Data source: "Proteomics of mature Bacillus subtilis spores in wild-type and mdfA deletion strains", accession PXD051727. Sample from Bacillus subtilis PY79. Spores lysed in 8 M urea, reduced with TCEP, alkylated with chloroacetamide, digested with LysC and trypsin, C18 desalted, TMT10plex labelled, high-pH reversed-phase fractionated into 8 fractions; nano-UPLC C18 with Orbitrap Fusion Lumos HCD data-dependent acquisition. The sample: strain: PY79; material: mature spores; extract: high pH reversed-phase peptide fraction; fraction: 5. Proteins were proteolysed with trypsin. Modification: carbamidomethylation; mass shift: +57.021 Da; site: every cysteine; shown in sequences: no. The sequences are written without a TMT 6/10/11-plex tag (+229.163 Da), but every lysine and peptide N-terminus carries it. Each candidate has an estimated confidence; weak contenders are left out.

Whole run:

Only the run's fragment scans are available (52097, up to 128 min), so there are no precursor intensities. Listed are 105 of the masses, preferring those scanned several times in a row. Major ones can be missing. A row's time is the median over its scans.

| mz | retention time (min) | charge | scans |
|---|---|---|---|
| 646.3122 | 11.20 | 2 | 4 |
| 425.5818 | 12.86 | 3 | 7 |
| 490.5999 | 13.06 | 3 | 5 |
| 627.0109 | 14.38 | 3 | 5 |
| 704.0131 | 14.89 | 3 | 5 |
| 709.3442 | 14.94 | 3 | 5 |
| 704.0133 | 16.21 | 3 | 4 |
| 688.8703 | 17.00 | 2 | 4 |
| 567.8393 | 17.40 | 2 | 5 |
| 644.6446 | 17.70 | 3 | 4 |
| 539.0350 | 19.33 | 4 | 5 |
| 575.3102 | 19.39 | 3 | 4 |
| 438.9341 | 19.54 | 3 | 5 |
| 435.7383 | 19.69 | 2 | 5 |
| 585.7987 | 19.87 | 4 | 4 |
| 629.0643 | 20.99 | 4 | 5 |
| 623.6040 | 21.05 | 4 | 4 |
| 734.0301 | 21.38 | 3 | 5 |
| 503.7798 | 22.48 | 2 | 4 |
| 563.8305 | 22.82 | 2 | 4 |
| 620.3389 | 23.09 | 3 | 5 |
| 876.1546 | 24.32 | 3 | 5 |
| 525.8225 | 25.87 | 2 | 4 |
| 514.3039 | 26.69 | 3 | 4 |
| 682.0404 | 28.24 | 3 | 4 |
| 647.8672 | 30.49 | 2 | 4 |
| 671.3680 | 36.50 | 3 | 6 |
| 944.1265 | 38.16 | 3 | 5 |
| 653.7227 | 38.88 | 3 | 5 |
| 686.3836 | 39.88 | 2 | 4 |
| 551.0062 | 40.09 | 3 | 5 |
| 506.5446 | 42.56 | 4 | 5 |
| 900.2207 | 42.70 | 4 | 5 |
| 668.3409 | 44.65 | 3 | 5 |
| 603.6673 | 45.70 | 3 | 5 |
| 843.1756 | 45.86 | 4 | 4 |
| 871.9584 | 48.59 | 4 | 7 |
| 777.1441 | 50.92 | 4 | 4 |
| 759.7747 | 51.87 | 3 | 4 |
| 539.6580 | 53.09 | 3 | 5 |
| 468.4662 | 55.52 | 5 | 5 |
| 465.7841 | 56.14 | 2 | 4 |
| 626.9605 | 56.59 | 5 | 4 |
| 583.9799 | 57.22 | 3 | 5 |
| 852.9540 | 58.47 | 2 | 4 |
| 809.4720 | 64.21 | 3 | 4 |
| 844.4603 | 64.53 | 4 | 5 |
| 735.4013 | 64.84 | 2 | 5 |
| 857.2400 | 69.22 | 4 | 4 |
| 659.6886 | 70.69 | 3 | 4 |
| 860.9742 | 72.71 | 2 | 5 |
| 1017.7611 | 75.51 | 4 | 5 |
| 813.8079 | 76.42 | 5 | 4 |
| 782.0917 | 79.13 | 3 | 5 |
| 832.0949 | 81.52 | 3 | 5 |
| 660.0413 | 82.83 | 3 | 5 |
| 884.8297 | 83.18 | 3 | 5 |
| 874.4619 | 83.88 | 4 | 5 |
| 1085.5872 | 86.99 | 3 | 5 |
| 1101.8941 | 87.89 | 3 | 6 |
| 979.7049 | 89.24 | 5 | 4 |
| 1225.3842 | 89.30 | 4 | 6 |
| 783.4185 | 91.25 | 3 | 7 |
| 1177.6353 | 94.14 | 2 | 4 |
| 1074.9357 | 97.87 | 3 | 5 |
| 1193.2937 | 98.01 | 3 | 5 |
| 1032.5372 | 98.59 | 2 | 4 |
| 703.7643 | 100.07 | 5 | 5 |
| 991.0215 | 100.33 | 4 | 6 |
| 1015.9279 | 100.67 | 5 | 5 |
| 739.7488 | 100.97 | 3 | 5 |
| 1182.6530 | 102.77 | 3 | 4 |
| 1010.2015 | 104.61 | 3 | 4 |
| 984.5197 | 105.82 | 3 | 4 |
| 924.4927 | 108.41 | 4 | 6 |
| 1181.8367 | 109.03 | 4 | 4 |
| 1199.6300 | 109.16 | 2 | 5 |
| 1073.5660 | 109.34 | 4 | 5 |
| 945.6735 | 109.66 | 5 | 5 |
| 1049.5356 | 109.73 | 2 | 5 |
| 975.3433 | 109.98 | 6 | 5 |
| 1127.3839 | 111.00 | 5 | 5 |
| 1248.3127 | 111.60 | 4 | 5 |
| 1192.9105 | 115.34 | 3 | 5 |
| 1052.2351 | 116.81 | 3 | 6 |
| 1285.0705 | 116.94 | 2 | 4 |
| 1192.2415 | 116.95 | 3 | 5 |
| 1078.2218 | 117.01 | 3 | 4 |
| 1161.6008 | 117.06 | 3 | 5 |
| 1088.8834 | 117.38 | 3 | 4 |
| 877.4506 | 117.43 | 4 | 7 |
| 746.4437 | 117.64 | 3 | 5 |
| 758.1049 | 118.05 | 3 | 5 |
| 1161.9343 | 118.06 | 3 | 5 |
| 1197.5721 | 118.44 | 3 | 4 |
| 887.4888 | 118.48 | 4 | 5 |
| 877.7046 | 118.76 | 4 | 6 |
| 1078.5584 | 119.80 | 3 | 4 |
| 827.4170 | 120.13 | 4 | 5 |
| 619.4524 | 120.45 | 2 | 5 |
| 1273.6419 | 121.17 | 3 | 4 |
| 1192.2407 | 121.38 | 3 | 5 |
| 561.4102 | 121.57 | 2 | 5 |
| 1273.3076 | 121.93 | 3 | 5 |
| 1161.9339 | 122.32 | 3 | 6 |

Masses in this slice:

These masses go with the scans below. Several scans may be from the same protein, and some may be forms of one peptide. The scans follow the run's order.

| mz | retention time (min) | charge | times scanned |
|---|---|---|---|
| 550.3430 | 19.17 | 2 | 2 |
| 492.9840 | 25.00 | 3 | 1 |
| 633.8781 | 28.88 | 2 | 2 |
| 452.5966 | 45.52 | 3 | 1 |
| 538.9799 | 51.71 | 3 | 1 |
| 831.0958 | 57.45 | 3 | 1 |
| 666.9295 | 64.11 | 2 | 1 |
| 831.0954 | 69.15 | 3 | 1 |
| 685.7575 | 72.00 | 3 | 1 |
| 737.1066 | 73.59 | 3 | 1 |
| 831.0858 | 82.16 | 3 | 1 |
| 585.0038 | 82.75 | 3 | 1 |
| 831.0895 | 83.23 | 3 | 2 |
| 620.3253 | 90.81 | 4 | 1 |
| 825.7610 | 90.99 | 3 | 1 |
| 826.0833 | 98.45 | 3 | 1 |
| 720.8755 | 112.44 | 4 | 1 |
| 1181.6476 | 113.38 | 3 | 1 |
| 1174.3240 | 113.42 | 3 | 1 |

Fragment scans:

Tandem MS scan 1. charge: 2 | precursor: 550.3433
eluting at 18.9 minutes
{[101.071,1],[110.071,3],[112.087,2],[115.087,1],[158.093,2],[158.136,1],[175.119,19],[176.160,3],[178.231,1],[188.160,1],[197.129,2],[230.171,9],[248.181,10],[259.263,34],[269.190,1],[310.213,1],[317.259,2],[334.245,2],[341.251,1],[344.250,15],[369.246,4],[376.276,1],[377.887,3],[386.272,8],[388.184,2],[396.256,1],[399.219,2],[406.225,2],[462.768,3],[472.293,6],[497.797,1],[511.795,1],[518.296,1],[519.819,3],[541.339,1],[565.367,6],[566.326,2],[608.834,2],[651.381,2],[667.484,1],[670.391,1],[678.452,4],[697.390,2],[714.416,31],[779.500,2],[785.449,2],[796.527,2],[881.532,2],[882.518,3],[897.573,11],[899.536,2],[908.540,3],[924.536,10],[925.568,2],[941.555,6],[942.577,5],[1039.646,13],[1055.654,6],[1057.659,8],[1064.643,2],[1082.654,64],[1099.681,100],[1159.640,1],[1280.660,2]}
Peak identities: 175.119 (y1); 518.296 (y4); 714.416 (y6); 386.272 (b1); 796.527 (b5); 925.568 (b6); 158.093 (y1-NH3); 388.184 (y3-NH3); 697.390 (y6-NH3); 565.367 (b3-NH3); 678.452 (b4-NH3); 779.500 (b5-NH3); 908.540 (b6-NH3); 897.573 (a6); 541.339 (prec-H2O^2+); 1099.681 (prec); 112.087 (R-NH3 immonium); 230.171 (tag ion)
Peptide matches:
1) RPVITER (near certain)

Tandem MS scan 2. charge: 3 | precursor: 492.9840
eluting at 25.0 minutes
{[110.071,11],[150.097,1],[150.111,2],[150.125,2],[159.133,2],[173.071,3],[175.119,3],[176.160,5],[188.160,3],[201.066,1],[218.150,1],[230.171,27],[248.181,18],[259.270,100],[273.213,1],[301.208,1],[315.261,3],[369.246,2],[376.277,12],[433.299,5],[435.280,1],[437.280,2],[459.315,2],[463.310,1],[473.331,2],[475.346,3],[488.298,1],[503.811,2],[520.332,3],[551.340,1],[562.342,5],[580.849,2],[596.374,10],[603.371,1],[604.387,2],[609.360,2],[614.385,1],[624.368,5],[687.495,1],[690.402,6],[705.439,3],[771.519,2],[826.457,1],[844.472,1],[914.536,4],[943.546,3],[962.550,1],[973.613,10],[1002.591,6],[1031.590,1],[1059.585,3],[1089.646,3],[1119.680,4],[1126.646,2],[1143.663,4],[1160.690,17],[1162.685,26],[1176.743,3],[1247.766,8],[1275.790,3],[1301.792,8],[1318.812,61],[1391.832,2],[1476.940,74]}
Peak identities: 376.277 (y1); 475.346 (y2); 604.387 (y3); 705.439 (y4); 1176.743 (y6); 301.208 (b1); 437.280 (b4^2+); 1002.591 (b5); 551.340 (b6^2+); 273.213 (a1); 1476.940 (prec); 230.171 (tag ion)
Peptide matches:
1) ANKTEVK (very likely)

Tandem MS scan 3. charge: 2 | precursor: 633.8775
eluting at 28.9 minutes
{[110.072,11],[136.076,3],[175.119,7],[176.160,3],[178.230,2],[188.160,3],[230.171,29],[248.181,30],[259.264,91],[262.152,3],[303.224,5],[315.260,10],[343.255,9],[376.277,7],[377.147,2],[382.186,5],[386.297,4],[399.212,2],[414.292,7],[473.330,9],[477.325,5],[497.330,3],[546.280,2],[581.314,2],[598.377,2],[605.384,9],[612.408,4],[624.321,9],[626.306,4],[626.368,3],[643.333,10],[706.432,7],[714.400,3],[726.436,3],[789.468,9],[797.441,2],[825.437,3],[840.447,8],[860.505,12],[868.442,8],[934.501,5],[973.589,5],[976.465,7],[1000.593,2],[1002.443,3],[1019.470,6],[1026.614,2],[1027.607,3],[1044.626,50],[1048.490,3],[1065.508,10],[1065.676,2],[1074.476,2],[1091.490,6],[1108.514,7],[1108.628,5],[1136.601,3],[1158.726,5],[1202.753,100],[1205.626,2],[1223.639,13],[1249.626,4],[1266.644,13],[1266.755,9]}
Peak identities: 376.277 (y1); 477.325 (y2); 605.384 (y3); 706.432 (y4); 343.255 (b1); 414.292 (b2); 789.468 (y5-CH4SO); 860.505 (y6-CH4SO); 497.330 (b3-CH4SO); 598.377 (b4-CH4SO); 726.436 (b5-CH4SO); 315.260 (a1); 386.297 (a2); 1266.755 (prec); 230.171 (tag ion)
Peptide matches:
1) LAM[Oxidation]TQTK (very likely)

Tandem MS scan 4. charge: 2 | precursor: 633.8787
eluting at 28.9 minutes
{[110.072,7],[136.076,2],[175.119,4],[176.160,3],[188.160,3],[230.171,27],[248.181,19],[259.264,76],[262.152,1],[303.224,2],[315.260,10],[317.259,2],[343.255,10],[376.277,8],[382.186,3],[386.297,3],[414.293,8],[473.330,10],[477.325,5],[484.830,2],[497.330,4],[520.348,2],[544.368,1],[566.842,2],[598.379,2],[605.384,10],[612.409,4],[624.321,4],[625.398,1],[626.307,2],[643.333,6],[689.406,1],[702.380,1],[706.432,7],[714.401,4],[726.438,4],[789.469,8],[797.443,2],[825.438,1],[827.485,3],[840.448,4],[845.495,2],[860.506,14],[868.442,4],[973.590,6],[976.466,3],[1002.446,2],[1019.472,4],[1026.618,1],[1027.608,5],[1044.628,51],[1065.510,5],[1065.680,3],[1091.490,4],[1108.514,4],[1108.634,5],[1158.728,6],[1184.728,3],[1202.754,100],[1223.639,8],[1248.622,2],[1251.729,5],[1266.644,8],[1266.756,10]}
Same precursor as scan 3 and at about the same time. The peaks in common include that scan's b1, b2, y1, y2, y3 and y4.
Peak identities: 376.277 (y1); 477.325 (y2); 605.384 (y3); 706.432 (y4); 343.255 (b1); 414.293 (b2); 689.406 (y4-NH3); 789.469 (y5-CH4SO); 860.506 (y6-CH4SO); 497.330 (b3-CH4SO); 598.379 (b4-CH4SO); 726.438 (b5-CH4SO); 827.485 (b6-CH4SO); 315.260 (a1); 386.297 (a2); 1266.756 (prec); 230.171 (tag ion)
Peptide matches:
1) LAM[Oxidation]TQTK (very likely)

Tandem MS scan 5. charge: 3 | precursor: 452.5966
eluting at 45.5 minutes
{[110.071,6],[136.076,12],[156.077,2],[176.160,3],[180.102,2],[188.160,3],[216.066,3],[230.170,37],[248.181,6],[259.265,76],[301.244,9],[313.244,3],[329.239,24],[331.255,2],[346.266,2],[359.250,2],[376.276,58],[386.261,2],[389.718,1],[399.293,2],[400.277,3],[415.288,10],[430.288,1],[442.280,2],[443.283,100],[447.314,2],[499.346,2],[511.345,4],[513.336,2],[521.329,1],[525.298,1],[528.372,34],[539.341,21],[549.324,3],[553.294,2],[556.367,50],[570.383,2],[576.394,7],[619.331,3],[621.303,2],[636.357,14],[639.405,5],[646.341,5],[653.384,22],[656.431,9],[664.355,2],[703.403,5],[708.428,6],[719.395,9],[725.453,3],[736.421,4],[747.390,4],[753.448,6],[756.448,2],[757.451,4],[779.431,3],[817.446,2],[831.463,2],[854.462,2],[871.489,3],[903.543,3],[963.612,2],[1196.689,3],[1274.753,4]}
Peak identities: 376.276 (y1); 539.341 (y2); 653.384 (y3); 329.239 (b1); 443.283 (b2); 556.367 (b3); 703.403 (b4); 817.446 (b5); 359.250 (y1-NH3); 521.329 (y2-H2O); 636.357 (y3-NH3); 736.421 (y4-CH4SO); 639.405 (b4-CH4SO); 753.448 (b5-CH4SO); 301.244 (a1); 415.288 (a2); 528.372 (a3); 136.076 (Y immonium); 230.170 (tag ion)
Peptide matches:
1) VNIM[Oxidation]NYK (near certain)

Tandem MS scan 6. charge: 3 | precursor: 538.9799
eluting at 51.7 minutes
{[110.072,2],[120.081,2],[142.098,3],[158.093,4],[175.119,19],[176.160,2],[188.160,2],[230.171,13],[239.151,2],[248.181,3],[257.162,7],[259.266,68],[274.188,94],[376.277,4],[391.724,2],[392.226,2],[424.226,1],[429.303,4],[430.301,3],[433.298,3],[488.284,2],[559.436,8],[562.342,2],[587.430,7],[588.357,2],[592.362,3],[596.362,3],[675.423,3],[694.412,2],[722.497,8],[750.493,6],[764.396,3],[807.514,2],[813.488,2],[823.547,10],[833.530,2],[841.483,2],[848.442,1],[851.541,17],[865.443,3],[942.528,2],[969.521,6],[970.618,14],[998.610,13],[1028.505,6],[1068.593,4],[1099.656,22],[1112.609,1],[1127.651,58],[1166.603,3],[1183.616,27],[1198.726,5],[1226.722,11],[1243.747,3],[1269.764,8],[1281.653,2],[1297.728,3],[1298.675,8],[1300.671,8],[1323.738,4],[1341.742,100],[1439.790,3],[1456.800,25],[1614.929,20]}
Peak identities: 175.119 (y1); 274.188 (y2); 488.284 (y4); 764.396 (y6); 865.443 (y7); 1028.505 (y8); 587.430 (b1); 750.493 (b2); 851.541 (b3); 998.610 (b4); 1127.651 (b5); 1226.722 (b6); 1341.742 (b7); 158.093 (y1-NH3); 257.162 (y2-NH3); 833.530 (b3-H2O); 1323.738 (b7-H2O); 559.436 (a1); 722.497 (a2); 823.547 (a3); 970.618 (a4); 1099.656 (a5); 1198.726 (a6); 1614.929 (prec); 120.081 (F immonium); 230.171 (tag ion)
Peptide matches:
1) KYTFEVDVR (near certain)

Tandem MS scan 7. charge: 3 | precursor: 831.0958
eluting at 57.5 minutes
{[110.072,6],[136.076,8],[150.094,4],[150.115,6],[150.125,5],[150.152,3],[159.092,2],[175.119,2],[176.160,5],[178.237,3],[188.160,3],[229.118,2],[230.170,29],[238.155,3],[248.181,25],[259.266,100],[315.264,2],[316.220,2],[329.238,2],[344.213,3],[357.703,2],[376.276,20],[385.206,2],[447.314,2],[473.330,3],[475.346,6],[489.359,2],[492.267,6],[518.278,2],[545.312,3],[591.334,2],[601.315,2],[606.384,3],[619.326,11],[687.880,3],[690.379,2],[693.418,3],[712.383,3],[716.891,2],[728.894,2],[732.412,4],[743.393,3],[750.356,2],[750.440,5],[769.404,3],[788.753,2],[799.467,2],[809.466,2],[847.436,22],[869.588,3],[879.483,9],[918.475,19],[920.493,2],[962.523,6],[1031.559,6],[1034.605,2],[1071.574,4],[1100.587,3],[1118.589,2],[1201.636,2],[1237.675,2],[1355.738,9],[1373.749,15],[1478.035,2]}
Peak identities: 376.276 (y1); 475.346 (y2); 606.384 (y3); 693.418 (y4); 750.440 (y5); 879.483 (y6); 344.213 (b1); 518.278 (b3); 619.326 (b4); 732.412 (b5); 847.436 (b6); 918.475 (b7); 1031.559 (b8); 1118.589 (b9); 962.523 (y7-CH4SO); 601.315 (b4-H2O); 1100.587 (b9-H2O); 1201.636 (b10-H2O); 316.220 (a1); 591.334 (a4); 230.170 (tag ion)
Peptide matches:
1) NSSTIDALSTM[Oxidation]VM[Oxidation]EGSMVK (very likely)

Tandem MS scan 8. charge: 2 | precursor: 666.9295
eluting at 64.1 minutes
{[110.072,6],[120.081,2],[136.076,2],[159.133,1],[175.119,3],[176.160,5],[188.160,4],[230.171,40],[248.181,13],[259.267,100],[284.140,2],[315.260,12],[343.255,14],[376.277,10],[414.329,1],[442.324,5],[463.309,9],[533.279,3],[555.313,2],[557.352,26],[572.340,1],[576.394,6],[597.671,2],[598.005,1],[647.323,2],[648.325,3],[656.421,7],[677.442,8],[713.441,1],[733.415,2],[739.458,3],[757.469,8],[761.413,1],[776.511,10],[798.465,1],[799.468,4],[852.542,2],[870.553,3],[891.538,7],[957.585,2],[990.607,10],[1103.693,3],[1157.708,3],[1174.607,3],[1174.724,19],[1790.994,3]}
Peak identities: 376.277 (y1); 463.309 (y2); 576.394 (y3); 677.442 (y4); 776.511 (y5); 891.538 (y6); 990.607 (y7); 343.255 (b1); 442.324 (b2); 557.352 (b3); 656.421 (b4); 757.469 (b5); 870.553 (b6); 957.585 (b7); 739.458 (b5-H2O); 852.542 (b6-H2O); 315.260 (a1); 414.329 (a2); 230.171 (tag ion)
Peptide matches:
1) IVDVTLSK (near certain)

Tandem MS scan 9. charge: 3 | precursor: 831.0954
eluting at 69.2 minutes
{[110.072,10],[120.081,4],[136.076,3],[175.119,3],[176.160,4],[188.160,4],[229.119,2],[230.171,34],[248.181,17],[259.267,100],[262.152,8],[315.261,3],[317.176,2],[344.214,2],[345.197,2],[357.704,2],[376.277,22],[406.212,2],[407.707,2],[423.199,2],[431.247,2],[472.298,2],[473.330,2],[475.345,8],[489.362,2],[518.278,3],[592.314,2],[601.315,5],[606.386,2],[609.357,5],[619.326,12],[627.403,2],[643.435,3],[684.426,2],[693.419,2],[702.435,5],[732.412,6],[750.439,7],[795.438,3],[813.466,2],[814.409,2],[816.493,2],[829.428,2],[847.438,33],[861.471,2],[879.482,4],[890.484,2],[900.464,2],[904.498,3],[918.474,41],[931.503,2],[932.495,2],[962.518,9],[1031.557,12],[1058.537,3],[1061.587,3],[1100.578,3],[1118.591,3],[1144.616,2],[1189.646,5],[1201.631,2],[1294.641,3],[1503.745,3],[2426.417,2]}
The same precursor as scan 7, but 12 min later. Recurring here: scan 7's b8, b9, y1, y2, y3, y4, y5 and y6.
Peak identities: 376.277 (y1); 475.345 (y2); 606.386 (y3); 693.419 (y4); 750.439 (y5); 879.482 (y6); 344.214 (b1); 431.247 (b2); 518.278 (b3); 619.326 (b4); 732.412 (b5); 847.438 (b6); 918.474 (b7); 1031.557 (b8); 1118.591 (b9); 861.471 (y6-H2O); 962.518 (y7-CH4SO); 1061.587 (y8-CH4SO); 814.409 (y13-NH3^2+); 601.315 (b4-H2O); 829.428 (b6-H2O); 900.464 (b7-H2O); 1100.578 (b9-H2O); 1201.631 (b10-H2O); 890.484 (a7); 230.171 (tag ion)
Peptide matches:
1) NSSTIDALSTM[Oxidation]VM[Oxidation]EGSMVK (very likely)

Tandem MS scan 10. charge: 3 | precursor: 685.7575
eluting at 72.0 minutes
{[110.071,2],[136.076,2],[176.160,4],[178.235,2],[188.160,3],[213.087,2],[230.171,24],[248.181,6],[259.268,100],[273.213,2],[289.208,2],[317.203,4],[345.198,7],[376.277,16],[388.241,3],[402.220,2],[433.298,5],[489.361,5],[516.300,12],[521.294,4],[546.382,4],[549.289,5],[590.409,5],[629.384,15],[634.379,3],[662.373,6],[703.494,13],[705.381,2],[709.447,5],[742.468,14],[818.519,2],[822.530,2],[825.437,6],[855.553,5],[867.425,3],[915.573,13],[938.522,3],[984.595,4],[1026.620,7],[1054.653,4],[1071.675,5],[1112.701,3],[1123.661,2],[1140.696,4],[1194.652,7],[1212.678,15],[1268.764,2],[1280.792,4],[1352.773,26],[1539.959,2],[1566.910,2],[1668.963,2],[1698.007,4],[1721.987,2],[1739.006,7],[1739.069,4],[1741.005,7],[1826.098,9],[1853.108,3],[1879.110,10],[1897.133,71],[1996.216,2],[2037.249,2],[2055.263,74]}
Peak identities: 376.277 (y1); 489.361 (y2); 590.409 (y3); 703.494 (y4); 818.519 (y5); 915.573 (y6); 1071.675 (y7); 1539.959 (y11); 1739.069 (y13); 317.203 (b1); 388.241 (b2); 516.300 (b3); 629.384 (b4); 742.468 (b5); 855.553 (b6); 984.595 (b7); 1140.696 (b8); 1352.773 (b10); 1566.910 (b12); 1054.653 (y7-NH3); 1123.661 (b8-NH3); 289.208 (a1); 1112.701 (a8); 2055.263 (prec); 230.171 (tag ion)
Peptide matches:
1) SAQLLIERPDLTIK (near certain)

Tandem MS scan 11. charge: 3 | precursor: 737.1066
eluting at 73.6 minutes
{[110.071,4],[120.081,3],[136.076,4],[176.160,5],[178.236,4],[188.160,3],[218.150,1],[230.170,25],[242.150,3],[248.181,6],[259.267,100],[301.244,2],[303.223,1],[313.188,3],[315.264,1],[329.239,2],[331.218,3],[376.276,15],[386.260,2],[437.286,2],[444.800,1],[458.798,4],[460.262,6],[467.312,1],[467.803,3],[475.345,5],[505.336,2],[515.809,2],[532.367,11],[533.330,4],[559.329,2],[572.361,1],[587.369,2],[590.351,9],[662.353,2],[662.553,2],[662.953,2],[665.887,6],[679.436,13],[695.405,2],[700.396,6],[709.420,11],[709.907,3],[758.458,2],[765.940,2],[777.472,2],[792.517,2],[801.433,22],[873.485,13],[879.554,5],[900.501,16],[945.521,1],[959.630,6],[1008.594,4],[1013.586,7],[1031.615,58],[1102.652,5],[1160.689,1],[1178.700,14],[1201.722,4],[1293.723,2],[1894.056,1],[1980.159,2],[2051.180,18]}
Peak identities: 376.276 (y1); 475.345 (y2); 532.367 (y3); 679.436 (y4); 792.517 (y5); 879.554 (y6); 1008.594 (y7); 1178.700 (y9); 1293.723 (y10); 331.218 (b1); 460.262 (b2); 559.329 (b3); 458.798 (b4^2+); 1031.615 (b5); 1102.652 (b6); 1201.722 (b7); 665.887 (b8^2+); 765.940 (b10^2+); 1160.689 (y9-H2O); 700.396 (b9-H2O^2+); 303.223 (a1); 572.361 (int(VKD)); 120.081 (F immonium); 230.170 (tag ion)
Peptide matches:
1) TEVKDAVESIFGVK (near certain)

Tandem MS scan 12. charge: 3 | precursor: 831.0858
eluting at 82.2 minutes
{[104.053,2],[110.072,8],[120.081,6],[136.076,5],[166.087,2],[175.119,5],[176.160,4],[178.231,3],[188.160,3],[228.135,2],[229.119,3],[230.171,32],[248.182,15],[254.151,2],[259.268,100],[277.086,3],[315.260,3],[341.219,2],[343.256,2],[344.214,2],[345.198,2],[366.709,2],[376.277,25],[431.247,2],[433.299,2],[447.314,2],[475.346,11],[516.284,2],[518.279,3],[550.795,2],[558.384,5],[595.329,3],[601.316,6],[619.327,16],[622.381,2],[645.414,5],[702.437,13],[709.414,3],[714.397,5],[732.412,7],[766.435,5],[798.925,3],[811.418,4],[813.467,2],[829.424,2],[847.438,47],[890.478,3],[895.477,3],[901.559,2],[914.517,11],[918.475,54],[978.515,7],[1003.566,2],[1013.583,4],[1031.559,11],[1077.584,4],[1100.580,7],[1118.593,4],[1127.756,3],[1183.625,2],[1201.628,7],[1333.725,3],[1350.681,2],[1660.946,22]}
Same precursor as scan 9, but 13 min later. A modification may sit on another residue here, which would move the fragments between the two sites. The peaks in common include that scan's b4, b5, b6, b7, b8, b9, y1 and y2.
Peak identities: 376.277 (y1); 475.346 (y2); 622.381 (y3); 709.414 (y4); 766.435 (y5); 895.477 (y6); 344.214 (b1); 431.247 (b2); 518.279 (b3); 619.327 (b4); 732.412 (b5); 847.438 (b6); 918.475 (b7); 1031.559 (b8); 1118.593 (b9); 1350.681 (b11); 558.384 (y3-CH4SO); 645.414 (y4-CH4SO); 702.437 (y5-CH4SO); 978.515 (y7-CH4SO); 1077.584 (y8-CH4SO); 601.316 (b4-H2O); 714.397 (b5-H2O); 829.424 (b6-H2O); 1100.580 (b9-H2O); 1201.628 (b10-H2O); 890.478 (a7); 1003.566 (a8); 229.119 (int(ID)); 277.086 (int(M[Oxidation]E)); 104.053 (M immonium); 230.171 (tag ion)
Peptide matches:
1) NSSTIDALSTMVM[Oxidation]EGSM[Oxidation]VK (very likely)

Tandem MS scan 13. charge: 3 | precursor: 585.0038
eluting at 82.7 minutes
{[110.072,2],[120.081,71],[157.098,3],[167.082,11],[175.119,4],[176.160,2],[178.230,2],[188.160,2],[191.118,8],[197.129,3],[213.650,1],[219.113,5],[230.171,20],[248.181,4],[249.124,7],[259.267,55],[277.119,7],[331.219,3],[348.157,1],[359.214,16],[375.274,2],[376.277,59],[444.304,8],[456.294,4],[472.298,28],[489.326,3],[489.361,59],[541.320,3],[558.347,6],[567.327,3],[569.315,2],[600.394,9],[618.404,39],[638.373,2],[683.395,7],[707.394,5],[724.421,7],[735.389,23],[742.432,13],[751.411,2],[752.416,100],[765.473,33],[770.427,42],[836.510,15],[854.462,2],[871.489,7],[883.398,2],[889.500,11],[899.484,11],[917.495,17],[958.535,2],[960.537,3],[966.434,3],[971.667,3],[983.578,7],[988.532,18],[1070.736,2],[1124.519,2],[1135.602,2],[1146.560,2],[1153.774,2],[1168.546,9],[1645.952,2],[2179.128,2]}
Peak identities: 376.277 (y1); 489.361 (y2); 618.404 (y3); 765.473 (y4); 836.510 (y5); 983.578 (y6); 359.214 (b1); 472.298 (b2); 683.395 (b4); 770.427 (b5); 917.495 (b6); 988.532 (b7); 1135.602 (b8); 600.394 (y3-H2O); 569.315 (b3-NH3); 752.416 (b5-H2O); 899.484 (b6-H2O); 331.219 (a1); 444.304 (a2); 558.347 (a3); 742.432 (a5); 889.500 (a6); 960.537 (a7); 191.118 (int(FA-CO)); 219.113 (int(FA)); 249.124 (int(FE-CO)); 277.119 (int(FE)); 348.157 (int(AFE)); 120.081 (F immonium); 230.171 (tag ion)
Peptide matches:
1) EINPSFAFEIK (near certain)

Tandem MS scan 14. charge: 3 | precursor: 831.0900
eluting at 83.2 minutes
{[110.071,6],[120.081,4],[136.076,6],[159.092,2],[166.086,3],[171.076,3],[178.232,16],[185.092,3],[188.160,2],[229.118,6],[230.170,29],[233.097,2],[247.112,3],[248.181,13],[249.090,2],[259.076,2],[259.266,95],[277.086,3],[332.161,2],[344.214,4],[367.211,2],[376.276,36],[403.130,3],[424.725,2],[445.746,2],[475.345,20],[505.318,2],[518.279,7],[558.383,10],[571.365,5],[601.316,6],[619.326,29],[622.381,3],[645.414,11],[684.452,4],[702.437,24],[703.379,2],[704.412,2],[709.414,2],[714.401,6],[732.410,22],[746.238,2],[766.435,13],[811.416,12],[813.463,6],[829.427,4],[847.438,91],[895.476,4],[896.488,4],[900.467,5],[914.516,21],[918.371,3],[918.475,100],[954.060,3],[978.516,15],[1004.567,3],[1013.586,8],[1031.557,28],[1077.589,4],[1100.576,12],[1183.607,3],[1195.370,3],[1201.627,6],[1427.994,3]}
Same precursor as scan 12. Recurring here: that scan's b7, b8, y1, y2, y3, y4, y5 and y6.
Peak identities: 376.276 (y1); 475.345 (y2); 622.381 (y3); 709.414 (y4); 766.435 (y5); 895.476 (y6); 344.214 (b1); 518.279 (b3); 619.326 (b4); 732.410 (b5); 847.438 (b6); 918.475 (b7); 1031.557 (b8); 558.383 (y3-CH4SO); 645.414 (y4-CH4SO); 702.437 (y5-CH4SO); 978.516 (y7-CH4SO); 1077.589 (y8-CH4SO); 601.316 (b4-H2O); 714.401 (b5-H2O); 829.427 (b6-H2O); 900.467 (b7-H2O); 1100.576 (b9-H2O); 1201.627 (b10-H2O); 704.412 (a5); 229.118 (int(ID)); 233.097 (int(TM)); 247.112 (int(VM[Oxidation])); 249.090 (int(M[Oxidation]E-CO)); 259.076 (int(M[Oxidation]E-H2O)); 277.086 (int(M[Oxidation]E)); 230.170 (tag ion)
Peptide matches:
1) NSSTIDALSTMVM[Oxidation]EGSM[Oxidation]VK (likely)
2) NSSTIDALSTM[Oxidation]VMEGSM[Oxidation]VK (long shot)

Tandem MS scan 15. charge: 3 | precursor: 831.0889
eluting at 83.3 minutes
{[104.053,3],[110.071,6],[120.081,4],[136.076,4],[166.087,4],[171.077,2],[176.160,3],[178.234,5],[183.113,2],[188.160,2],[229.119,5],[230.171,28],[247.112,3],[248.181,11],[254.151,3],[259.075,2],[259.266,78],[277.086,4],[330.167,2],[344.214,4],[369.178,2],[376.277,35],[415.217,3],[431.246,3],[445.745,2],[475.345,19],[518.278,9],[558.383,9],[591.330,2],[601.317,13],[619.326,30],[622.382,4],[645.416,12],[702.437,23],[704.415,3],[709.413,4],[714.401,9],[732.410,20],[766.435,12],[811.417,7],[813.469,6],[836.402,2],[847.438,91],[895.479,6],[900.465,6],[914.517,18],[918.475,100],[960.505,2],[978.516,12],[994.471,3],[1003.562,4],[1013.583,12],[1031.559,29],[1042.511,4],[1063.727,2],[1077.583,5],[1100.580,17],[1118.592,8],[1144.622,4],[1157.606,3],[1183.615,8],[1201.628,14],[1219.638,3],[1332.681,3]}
Same precursor as scan 12. The peaks in common include that scan's b8, b9, y1, y2, y3, y4, y5 and y6.
Peak identities: 376.277 (y1); 475.345 (y2); 622.382 (y3); 709.413 (y4); 766.435 (y5); 895.479 (y6); 1042.511 (y7); 344.214 (b1); 431.246 (b2); 518.278 (b3); 619.326 (b4); 732.410 (b5); 847.438 (b6); 918.475 (b7); 1031.559 (b8); 1118.592 (b9); 1219.638 (b10); 558.383 (y3-CH4SO); 645.416 (y4-CH4SO); 702.437 (y5-CH4SO); 978.516 (y7-CH4SO); 1077.583 (y8-CH4SO); 601.317 (b4-H2O); 714.401 (b5-H2O); 900.465 (b7-H2O); 1100.580 (b9-H2O); 1201.628 (b10-H2O); 1332.681 (b11-H2O); 591.330 (a4); 704.415 (a5); 1003.562 (a8); 229.119 (int(ID)); 247.112 (int(VM[Oxidation])); 259.075 (int(M[Oxidation]E-H2O)); 277.086 (int(M[Oxidation]E)); 330.167 (int(TID)); 104.053 (M immonium); 230.171 (tag ion)
Peptide matches:
1) NSSTIDALSTMVM[Oxidation]EGSM[Oxidation]VK (near certain)

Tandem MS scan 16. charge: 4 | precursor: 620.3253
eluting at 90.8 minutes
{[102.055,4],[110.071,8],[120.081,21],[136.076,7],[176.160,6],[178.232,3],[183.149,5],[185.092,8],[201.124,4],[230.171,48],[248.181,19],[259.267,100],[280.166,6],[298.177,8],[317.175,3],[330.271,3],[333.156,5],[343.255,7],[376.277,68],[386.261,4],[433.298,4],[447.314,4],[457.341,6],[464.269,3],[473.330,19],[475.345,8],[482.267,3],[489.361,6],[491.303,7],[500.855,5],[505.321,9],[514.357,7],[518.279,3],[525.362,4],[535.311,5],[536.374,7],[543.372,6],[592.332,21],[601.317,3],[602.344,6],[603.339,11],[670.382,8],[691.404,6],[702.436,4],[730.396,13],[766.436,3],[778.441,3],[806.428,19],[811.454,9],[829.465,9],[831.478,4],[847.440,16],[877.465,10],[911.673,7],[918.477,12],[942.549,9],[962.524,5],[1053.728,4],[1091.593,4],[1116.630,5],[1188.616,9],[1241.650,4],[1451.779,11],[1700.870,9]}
Peak identities: 376.277 (y1); 475.345 (y2); 766.436 (y5); 518.279 (b3); 847.440 (b6); 918.477 (b7); 691.404 (y4-H2O); 702.436 (y5-CH4SO); 831.478 (y6-CH4SO); 877.465 (y6-H2O); 962.524 (y7-CH4SO); 601.317 (b4-H2O); 102.055 (E immonium); 230.171 (tag ion)
Peptide matches:
1) NSSTIDALSTMVMEGSM[Oxidation]VK selected as M+3 (very likely)

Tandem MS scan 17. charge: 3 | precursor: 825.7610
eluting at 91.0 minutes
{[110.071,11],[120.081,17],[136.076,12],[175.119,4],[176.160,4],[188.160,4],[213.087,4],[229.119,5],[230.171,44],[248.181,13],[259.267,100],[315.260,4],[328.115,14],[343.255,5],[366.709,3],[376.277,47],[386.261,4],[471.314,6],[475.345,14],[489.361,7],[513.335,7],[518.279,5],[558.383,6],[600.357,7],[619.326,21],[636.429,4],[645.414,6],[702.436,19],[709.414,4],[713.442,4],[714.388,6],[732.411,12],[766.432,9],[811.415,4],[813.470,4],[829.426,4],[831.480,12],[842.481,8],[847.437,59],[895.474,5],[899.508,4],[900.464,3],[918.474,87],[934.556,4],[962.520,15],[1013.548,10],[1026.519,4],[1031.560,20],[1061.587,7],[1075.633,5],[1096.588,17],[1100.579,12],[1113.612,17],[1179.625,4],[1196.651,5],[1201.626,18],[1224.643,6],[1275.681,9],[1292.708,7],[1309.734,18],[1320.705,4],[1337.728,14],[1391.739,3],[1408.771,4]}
Relative to scan 12, the neutral mass is about 15.97 Da lighter. Shared peaks include scan 12's b6, b7, b8, y1, y2, y4, y5 and y6.
Peak identities: 376.277 (y1); 475.345 (y2); 709.414 (y4); 766.432 (y5); 895.474 (y6); 1026.519 (y7); 518.279 (b3); 619.326 (b4); 732.411 (b5); 847.437 (b6); 918.474 (b7); 1031.560 (b8); 558.383 (y3-CH4SO); 645.414 (y4-CH4SO); 702.436 (y5-CH4SO); 831.480 (y6-CH4SO); 962.520 (y7-CH4SO); 1061.587 (y8-CH4SO); 829.426 (b6-H2O); 900.464 (b7-H2O); 1013.548 (b8-H2O); 1100.579 (b9-H2O); 1201.626 (b10-H2O); 229.119 (int(ID)); 230.171 (tag ion)
Peptide matches:
1) NSSTIDALSTMVMEGSM[Oxidation]VK (very likely)

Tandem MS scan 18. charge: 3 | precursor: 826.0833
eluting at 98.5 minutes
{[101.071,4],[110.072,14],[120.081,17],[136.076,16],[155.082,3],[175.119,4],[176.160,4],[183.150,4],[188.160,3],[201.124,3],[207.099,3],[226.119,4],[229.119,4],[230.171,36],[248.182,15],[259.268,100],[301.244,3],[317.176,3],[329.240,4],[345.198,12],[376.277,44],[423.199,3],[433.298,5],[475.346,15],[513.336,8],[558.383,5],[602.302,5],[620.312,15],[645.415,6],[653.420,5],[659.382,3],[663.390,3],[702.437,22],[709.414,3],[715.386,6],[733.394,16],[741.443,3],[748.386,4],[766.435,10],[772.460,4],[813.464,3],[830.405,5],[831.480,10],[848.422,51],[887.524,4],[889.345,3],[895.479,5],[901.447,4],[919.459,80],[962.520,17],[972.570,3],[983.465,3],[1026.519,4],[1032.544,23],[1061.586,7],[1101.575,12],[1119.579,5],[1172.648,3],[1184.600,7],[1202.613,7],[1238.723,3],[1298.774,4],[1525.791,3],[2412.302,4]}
Compared with scan 17, this peptide measures about 0.97 Da heavier. Shared peaks include that scan's y1, y2, y4, y5, y6 and y7. Shifted by that mass: scan 17's b5 to 733.394, b6 to 848.422, b7 to 919.459, b8 to 1032.544.
Peak identities: 376.277 (y1); 475.346 (y2); 709.414 (y4); 766.435 (y5); 895.479 (y6); 1026.519 (y7); 345.198 (b1); 620.312 (b4); 733.394 (b5); 848.422 (b6); 919.459 (b7); 1032.544 (b8); 1119.579 (b9); 558.383 (y3-CH4SO); 645.415 (y4-CH4SO); 702.437 (y5-CH4SO); 831.480 (y6-CH4SO); 962.520 (y7-CH4SO); 1061.586 (y8-CH4SO); 602.302 (b4-H2O); 715.386 (b5-H2O); 830.405 (b6-H2O); 901.447 (b7-H2O); 1101.575 (b9-H2O); 1202.613 (b10-H2O); 201.124 (int(LS)); 229.119 (int(ID)); 230.171 (tag ion)
Peptide matches:
1) N[Deamidated]SSTIDALSTMVMEGSM[Oxidation]VK (near certain)

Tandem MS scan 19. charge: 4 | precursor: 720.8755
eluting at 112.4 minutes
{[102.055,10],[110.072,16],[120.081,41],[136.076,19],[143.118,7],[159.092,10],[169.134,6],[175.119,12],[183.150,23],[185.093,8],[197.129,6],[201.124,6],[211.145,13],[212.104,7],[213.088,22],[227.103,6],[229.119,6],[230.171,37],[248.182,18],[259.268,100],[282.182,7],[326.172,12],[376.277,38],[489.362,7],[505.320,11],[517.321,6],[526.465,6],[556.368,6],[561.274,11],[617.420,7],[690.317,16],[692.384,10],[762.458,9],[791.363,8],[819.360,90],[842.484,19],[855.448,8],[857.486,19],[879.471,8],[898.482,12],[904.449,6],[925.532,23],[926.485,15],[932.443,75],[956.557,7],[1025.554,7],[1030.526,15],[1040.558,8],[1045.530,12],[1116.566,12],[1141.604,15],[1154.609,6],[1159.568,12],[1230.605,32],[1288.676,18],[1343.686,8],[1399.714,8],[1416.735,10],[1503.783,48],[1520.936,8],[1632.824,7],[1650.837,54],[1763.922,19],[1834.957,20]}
Peak identities: 175.119 (y1); 925.532 (y5); 1040.558 (y6); 1141.604 (y7); 1288.676 (y8); 1416.735 (y9); 1650.837 (y11); 1763.922 (y12); 1834.957 (y13); 561.274 (b3); 690.317 (b4); 819.360 (b5); 932.443 (b6); 1045.530 (b7); 1116.566 (b8); 1399.714 (y9-NH3); 1632.824 (y11-H2O); 791.363 (a5); 904.449 (a6); 102.055 (E immonium); 120.081 (F immonium); 136.076 (Y immonium); 230.171 (tag ion)
Peptide matches:
1) ESDEELLALFSQFTDEYTKR selected as M+1 (near certain)

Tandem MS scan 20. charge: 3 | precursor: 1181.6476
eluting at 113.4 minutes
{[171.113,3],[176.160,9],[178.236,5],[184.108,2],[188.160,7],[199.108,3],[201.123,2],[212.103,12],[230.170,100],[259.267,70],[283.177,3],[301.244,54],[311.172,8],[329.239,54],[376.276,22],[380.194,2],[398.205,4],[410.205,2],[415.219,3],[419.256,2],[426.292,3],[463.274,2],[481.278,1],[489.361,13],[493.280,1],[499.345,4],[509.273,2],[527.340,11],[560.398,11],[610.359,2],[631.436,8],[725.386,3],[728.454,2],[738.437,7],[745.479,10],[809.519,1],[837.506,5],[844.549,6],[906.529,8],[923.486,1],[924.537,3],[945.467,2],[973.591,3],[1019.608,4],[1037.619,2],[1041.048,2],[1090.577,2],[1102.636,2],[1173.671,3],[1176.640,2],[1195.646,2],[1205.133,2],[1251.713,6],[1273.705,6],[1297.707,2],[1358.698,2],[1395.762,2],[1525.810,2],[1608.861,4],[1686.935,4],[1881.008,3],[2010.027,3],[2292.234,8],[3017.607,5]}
Peak identities: 376.276 (y1); 489.361 (y2); 560.398 (y3); 631.436 (y4); 745.479 (y5); 844.549 (y6); 973.591 (y7); 1195.646 (y9); 1395.762 (y11); 2292.234 (y19); 329.239 (b1); 426.292 (b2); 527.340 (b3); 738.437 (b5); 837.506 (b6); 924.537 (b7); 1037.619 (b8); 1251.713 (b10); 728.454 (y5-NH3); 906.529 (b7-H2O); 1019.608 (b8-H2O); 301.244 (a1); 499.345 (a3); 171.113 (int(VA)); 184.108 (int(PN-CO)); 199.108 (int(PT)); 201.123 (int(SL)); 212.103 (int(PN)); 311.172 (int(PNV)); 398.205 (int(PNVS)); 410.205 (int(PTPN)); 415.219 (int(SLVD)); 509.273 (int(PTPNV)); 610.359 (int(PNVSLV)); 230.170 (tag ion)
Peptide matches:
1) VPTPNVSLVDLVAELNQEVTAEEVNAALK + a sodium ion in place of a proton (+21.982 Da) (site open) (very likely)

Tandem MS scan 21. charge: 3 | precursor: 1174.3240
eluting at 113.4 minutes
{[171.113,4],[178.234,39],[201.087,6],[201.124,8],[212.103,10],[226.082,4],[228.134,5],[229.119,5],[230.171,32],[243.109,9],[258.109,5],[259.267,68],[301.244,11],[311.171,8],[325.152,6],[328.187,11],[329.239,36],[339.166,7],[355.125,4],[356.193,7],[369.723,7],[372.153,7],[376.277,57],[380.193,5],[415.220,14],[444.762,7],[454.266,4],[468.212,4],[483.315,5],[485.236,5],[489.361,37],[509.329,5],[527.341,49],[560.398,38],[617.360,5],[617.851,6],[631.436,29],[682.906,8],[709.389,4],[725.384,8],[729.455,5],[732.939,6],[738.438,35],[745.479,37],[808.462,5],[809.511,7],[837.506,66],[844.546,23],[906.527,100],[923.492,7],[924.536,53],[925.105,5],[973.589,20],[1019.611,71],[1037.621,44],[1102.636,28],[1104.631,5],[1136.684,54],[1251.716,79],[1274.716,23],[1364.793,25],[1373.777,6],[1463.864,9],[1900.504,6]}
Compared with scan 20, the neutral mass is about 21.97 Da lighter. Shared peaks include scan 20's b10, y1, y2, y3, y4, y5, y6 and y7. Moved by the same mass: scan 20's y11 to 1373.777.
Peak identities: 376.277 (y1); 489.361 (y2); 560.398 (y3); 631.436 (y4); 745.479 (y5); 844.546 (y6); 973.589 (y7); 1102.636 (y8); 1274.716 (y10); 1373.777 (y11); 329.239 (b1); 527.341 (b3); 738.438 (b5); 837.506 (b6); 924.536 (b7); 1037.621 (b8); 1136.684 (b9); 1251.716 (b10); 1364.793 (b11); 1463.864 (b12); 509.329 (b3-H2O); 906.527 (b7-H2O); 1019.611 (b8-H2O); 301.244 (a1); 809.511 (a6); 171.113 (int(VA)); 201.087 (int(AE)); 201.124 (int(SL)); 212.103 (int(PN)); 228.134 (int(LN)); 229.119 (int(DL)); 243.109 (int(NQ)); 258.109 (int(QE)); 311.171 (int(PNV)); 328.187 (int(LVD)); 356.193 (int(LNQ)); 372.153 (int(NQE)); 415.220 (int(SLVD)); 485.236 (int(ELNQ)); 230.171 (tag ion)
Peptide matches:
1) VPTPNVSLVDLVAELNQEVTAEEVNAALK (near certain)

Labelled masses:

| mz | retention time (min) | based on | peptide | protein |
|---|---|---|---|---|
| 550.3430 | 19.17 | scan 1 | RPVITER | rplW |
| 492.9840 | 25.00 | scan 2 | ANKTEVK | rplW |
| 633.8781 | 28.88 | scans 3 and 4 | LAM[Oxidation]TQTK | hemC |
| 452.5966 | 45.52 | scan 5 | VNIM[Oxidation]NYK | rplW |
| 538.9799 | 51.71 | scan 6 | KYTFEVDVR | rplW |
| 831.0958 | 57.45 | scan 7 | NSSTIDALSTM[Oxidation]VM[Oxidation]EGSMVK | gapA |
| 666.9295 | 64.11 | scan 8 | IVDVTLSK | hemC |
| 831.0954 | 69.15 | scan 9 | NSSTIDALSTM[Oxidation]VM[Oxidation]EGSMVK | gapA |
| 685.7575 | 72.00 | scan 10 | SAQLLIERPDLTIK | hemC |
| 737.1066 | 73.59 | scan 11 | TEVKDAVESIFGVK | rplW |
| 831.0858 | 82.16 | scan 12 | NSSTIDALSTMVM[Oxidation]EGSM[Oxidation]VK | gapA |
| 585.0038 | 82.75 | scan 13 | EINPSFAFEIK | hemC |
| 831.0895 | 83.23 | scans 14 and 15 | NSSTIDALSTMVM[Oxidation]EGSM[Oxidation]VK | gapA |
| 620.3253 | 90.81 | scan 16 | NSSTIDALSTMVMEGSM[Oxidation]VK selected as M+3 | gapA |
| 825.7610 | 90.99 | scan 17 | NSSTIDALSTMVMEGSM[Oxidation]VK | gapA |
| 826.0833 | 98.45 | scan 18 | N[Deamidated]SSTIDALSTMVMEGSM[Oxidation]VK | gapA |
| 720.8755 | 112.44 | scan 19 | ESDEELLALFSQFTDEYTKR selected as M+1 | hemC |
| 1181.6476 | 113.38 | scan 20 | VPTPNVSLVDLVAELNQEVTAEEVNAALK with a sodium ion in place of a proton (+21.982 Da); the site is not settled | gapA |
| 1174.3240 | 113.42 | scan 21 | VPTPNVSLVDLVAELNQEVTAEEVNAALK | gapA |

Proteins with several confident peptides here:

- Scans 1, 2, 5, 6 and 11: 5 peptides of Large ribosomal subunit protein uL23 (rplW, P42924). These scans cover residues 10-16, 25-50 and 54-60 of its 95 residues.
- Scans 3, 4, 8, 10, 13 and 19: 5 peptides of Porphobilinogen deaminase (hemC, P16616). These scans cover residues 14-20, 28-38, 47-54, 132-145 and 207-226 of its 314 residues.
- Scans 7, 9, 12, 14, 15, 16, 17, 18, 20 and 21: 2 peptides of Glyceraldehyde-3-phosphate dehydrogenase 1 (gapA, P09124). These scans cover residues 234-262 and 290-308 of its 335 residues.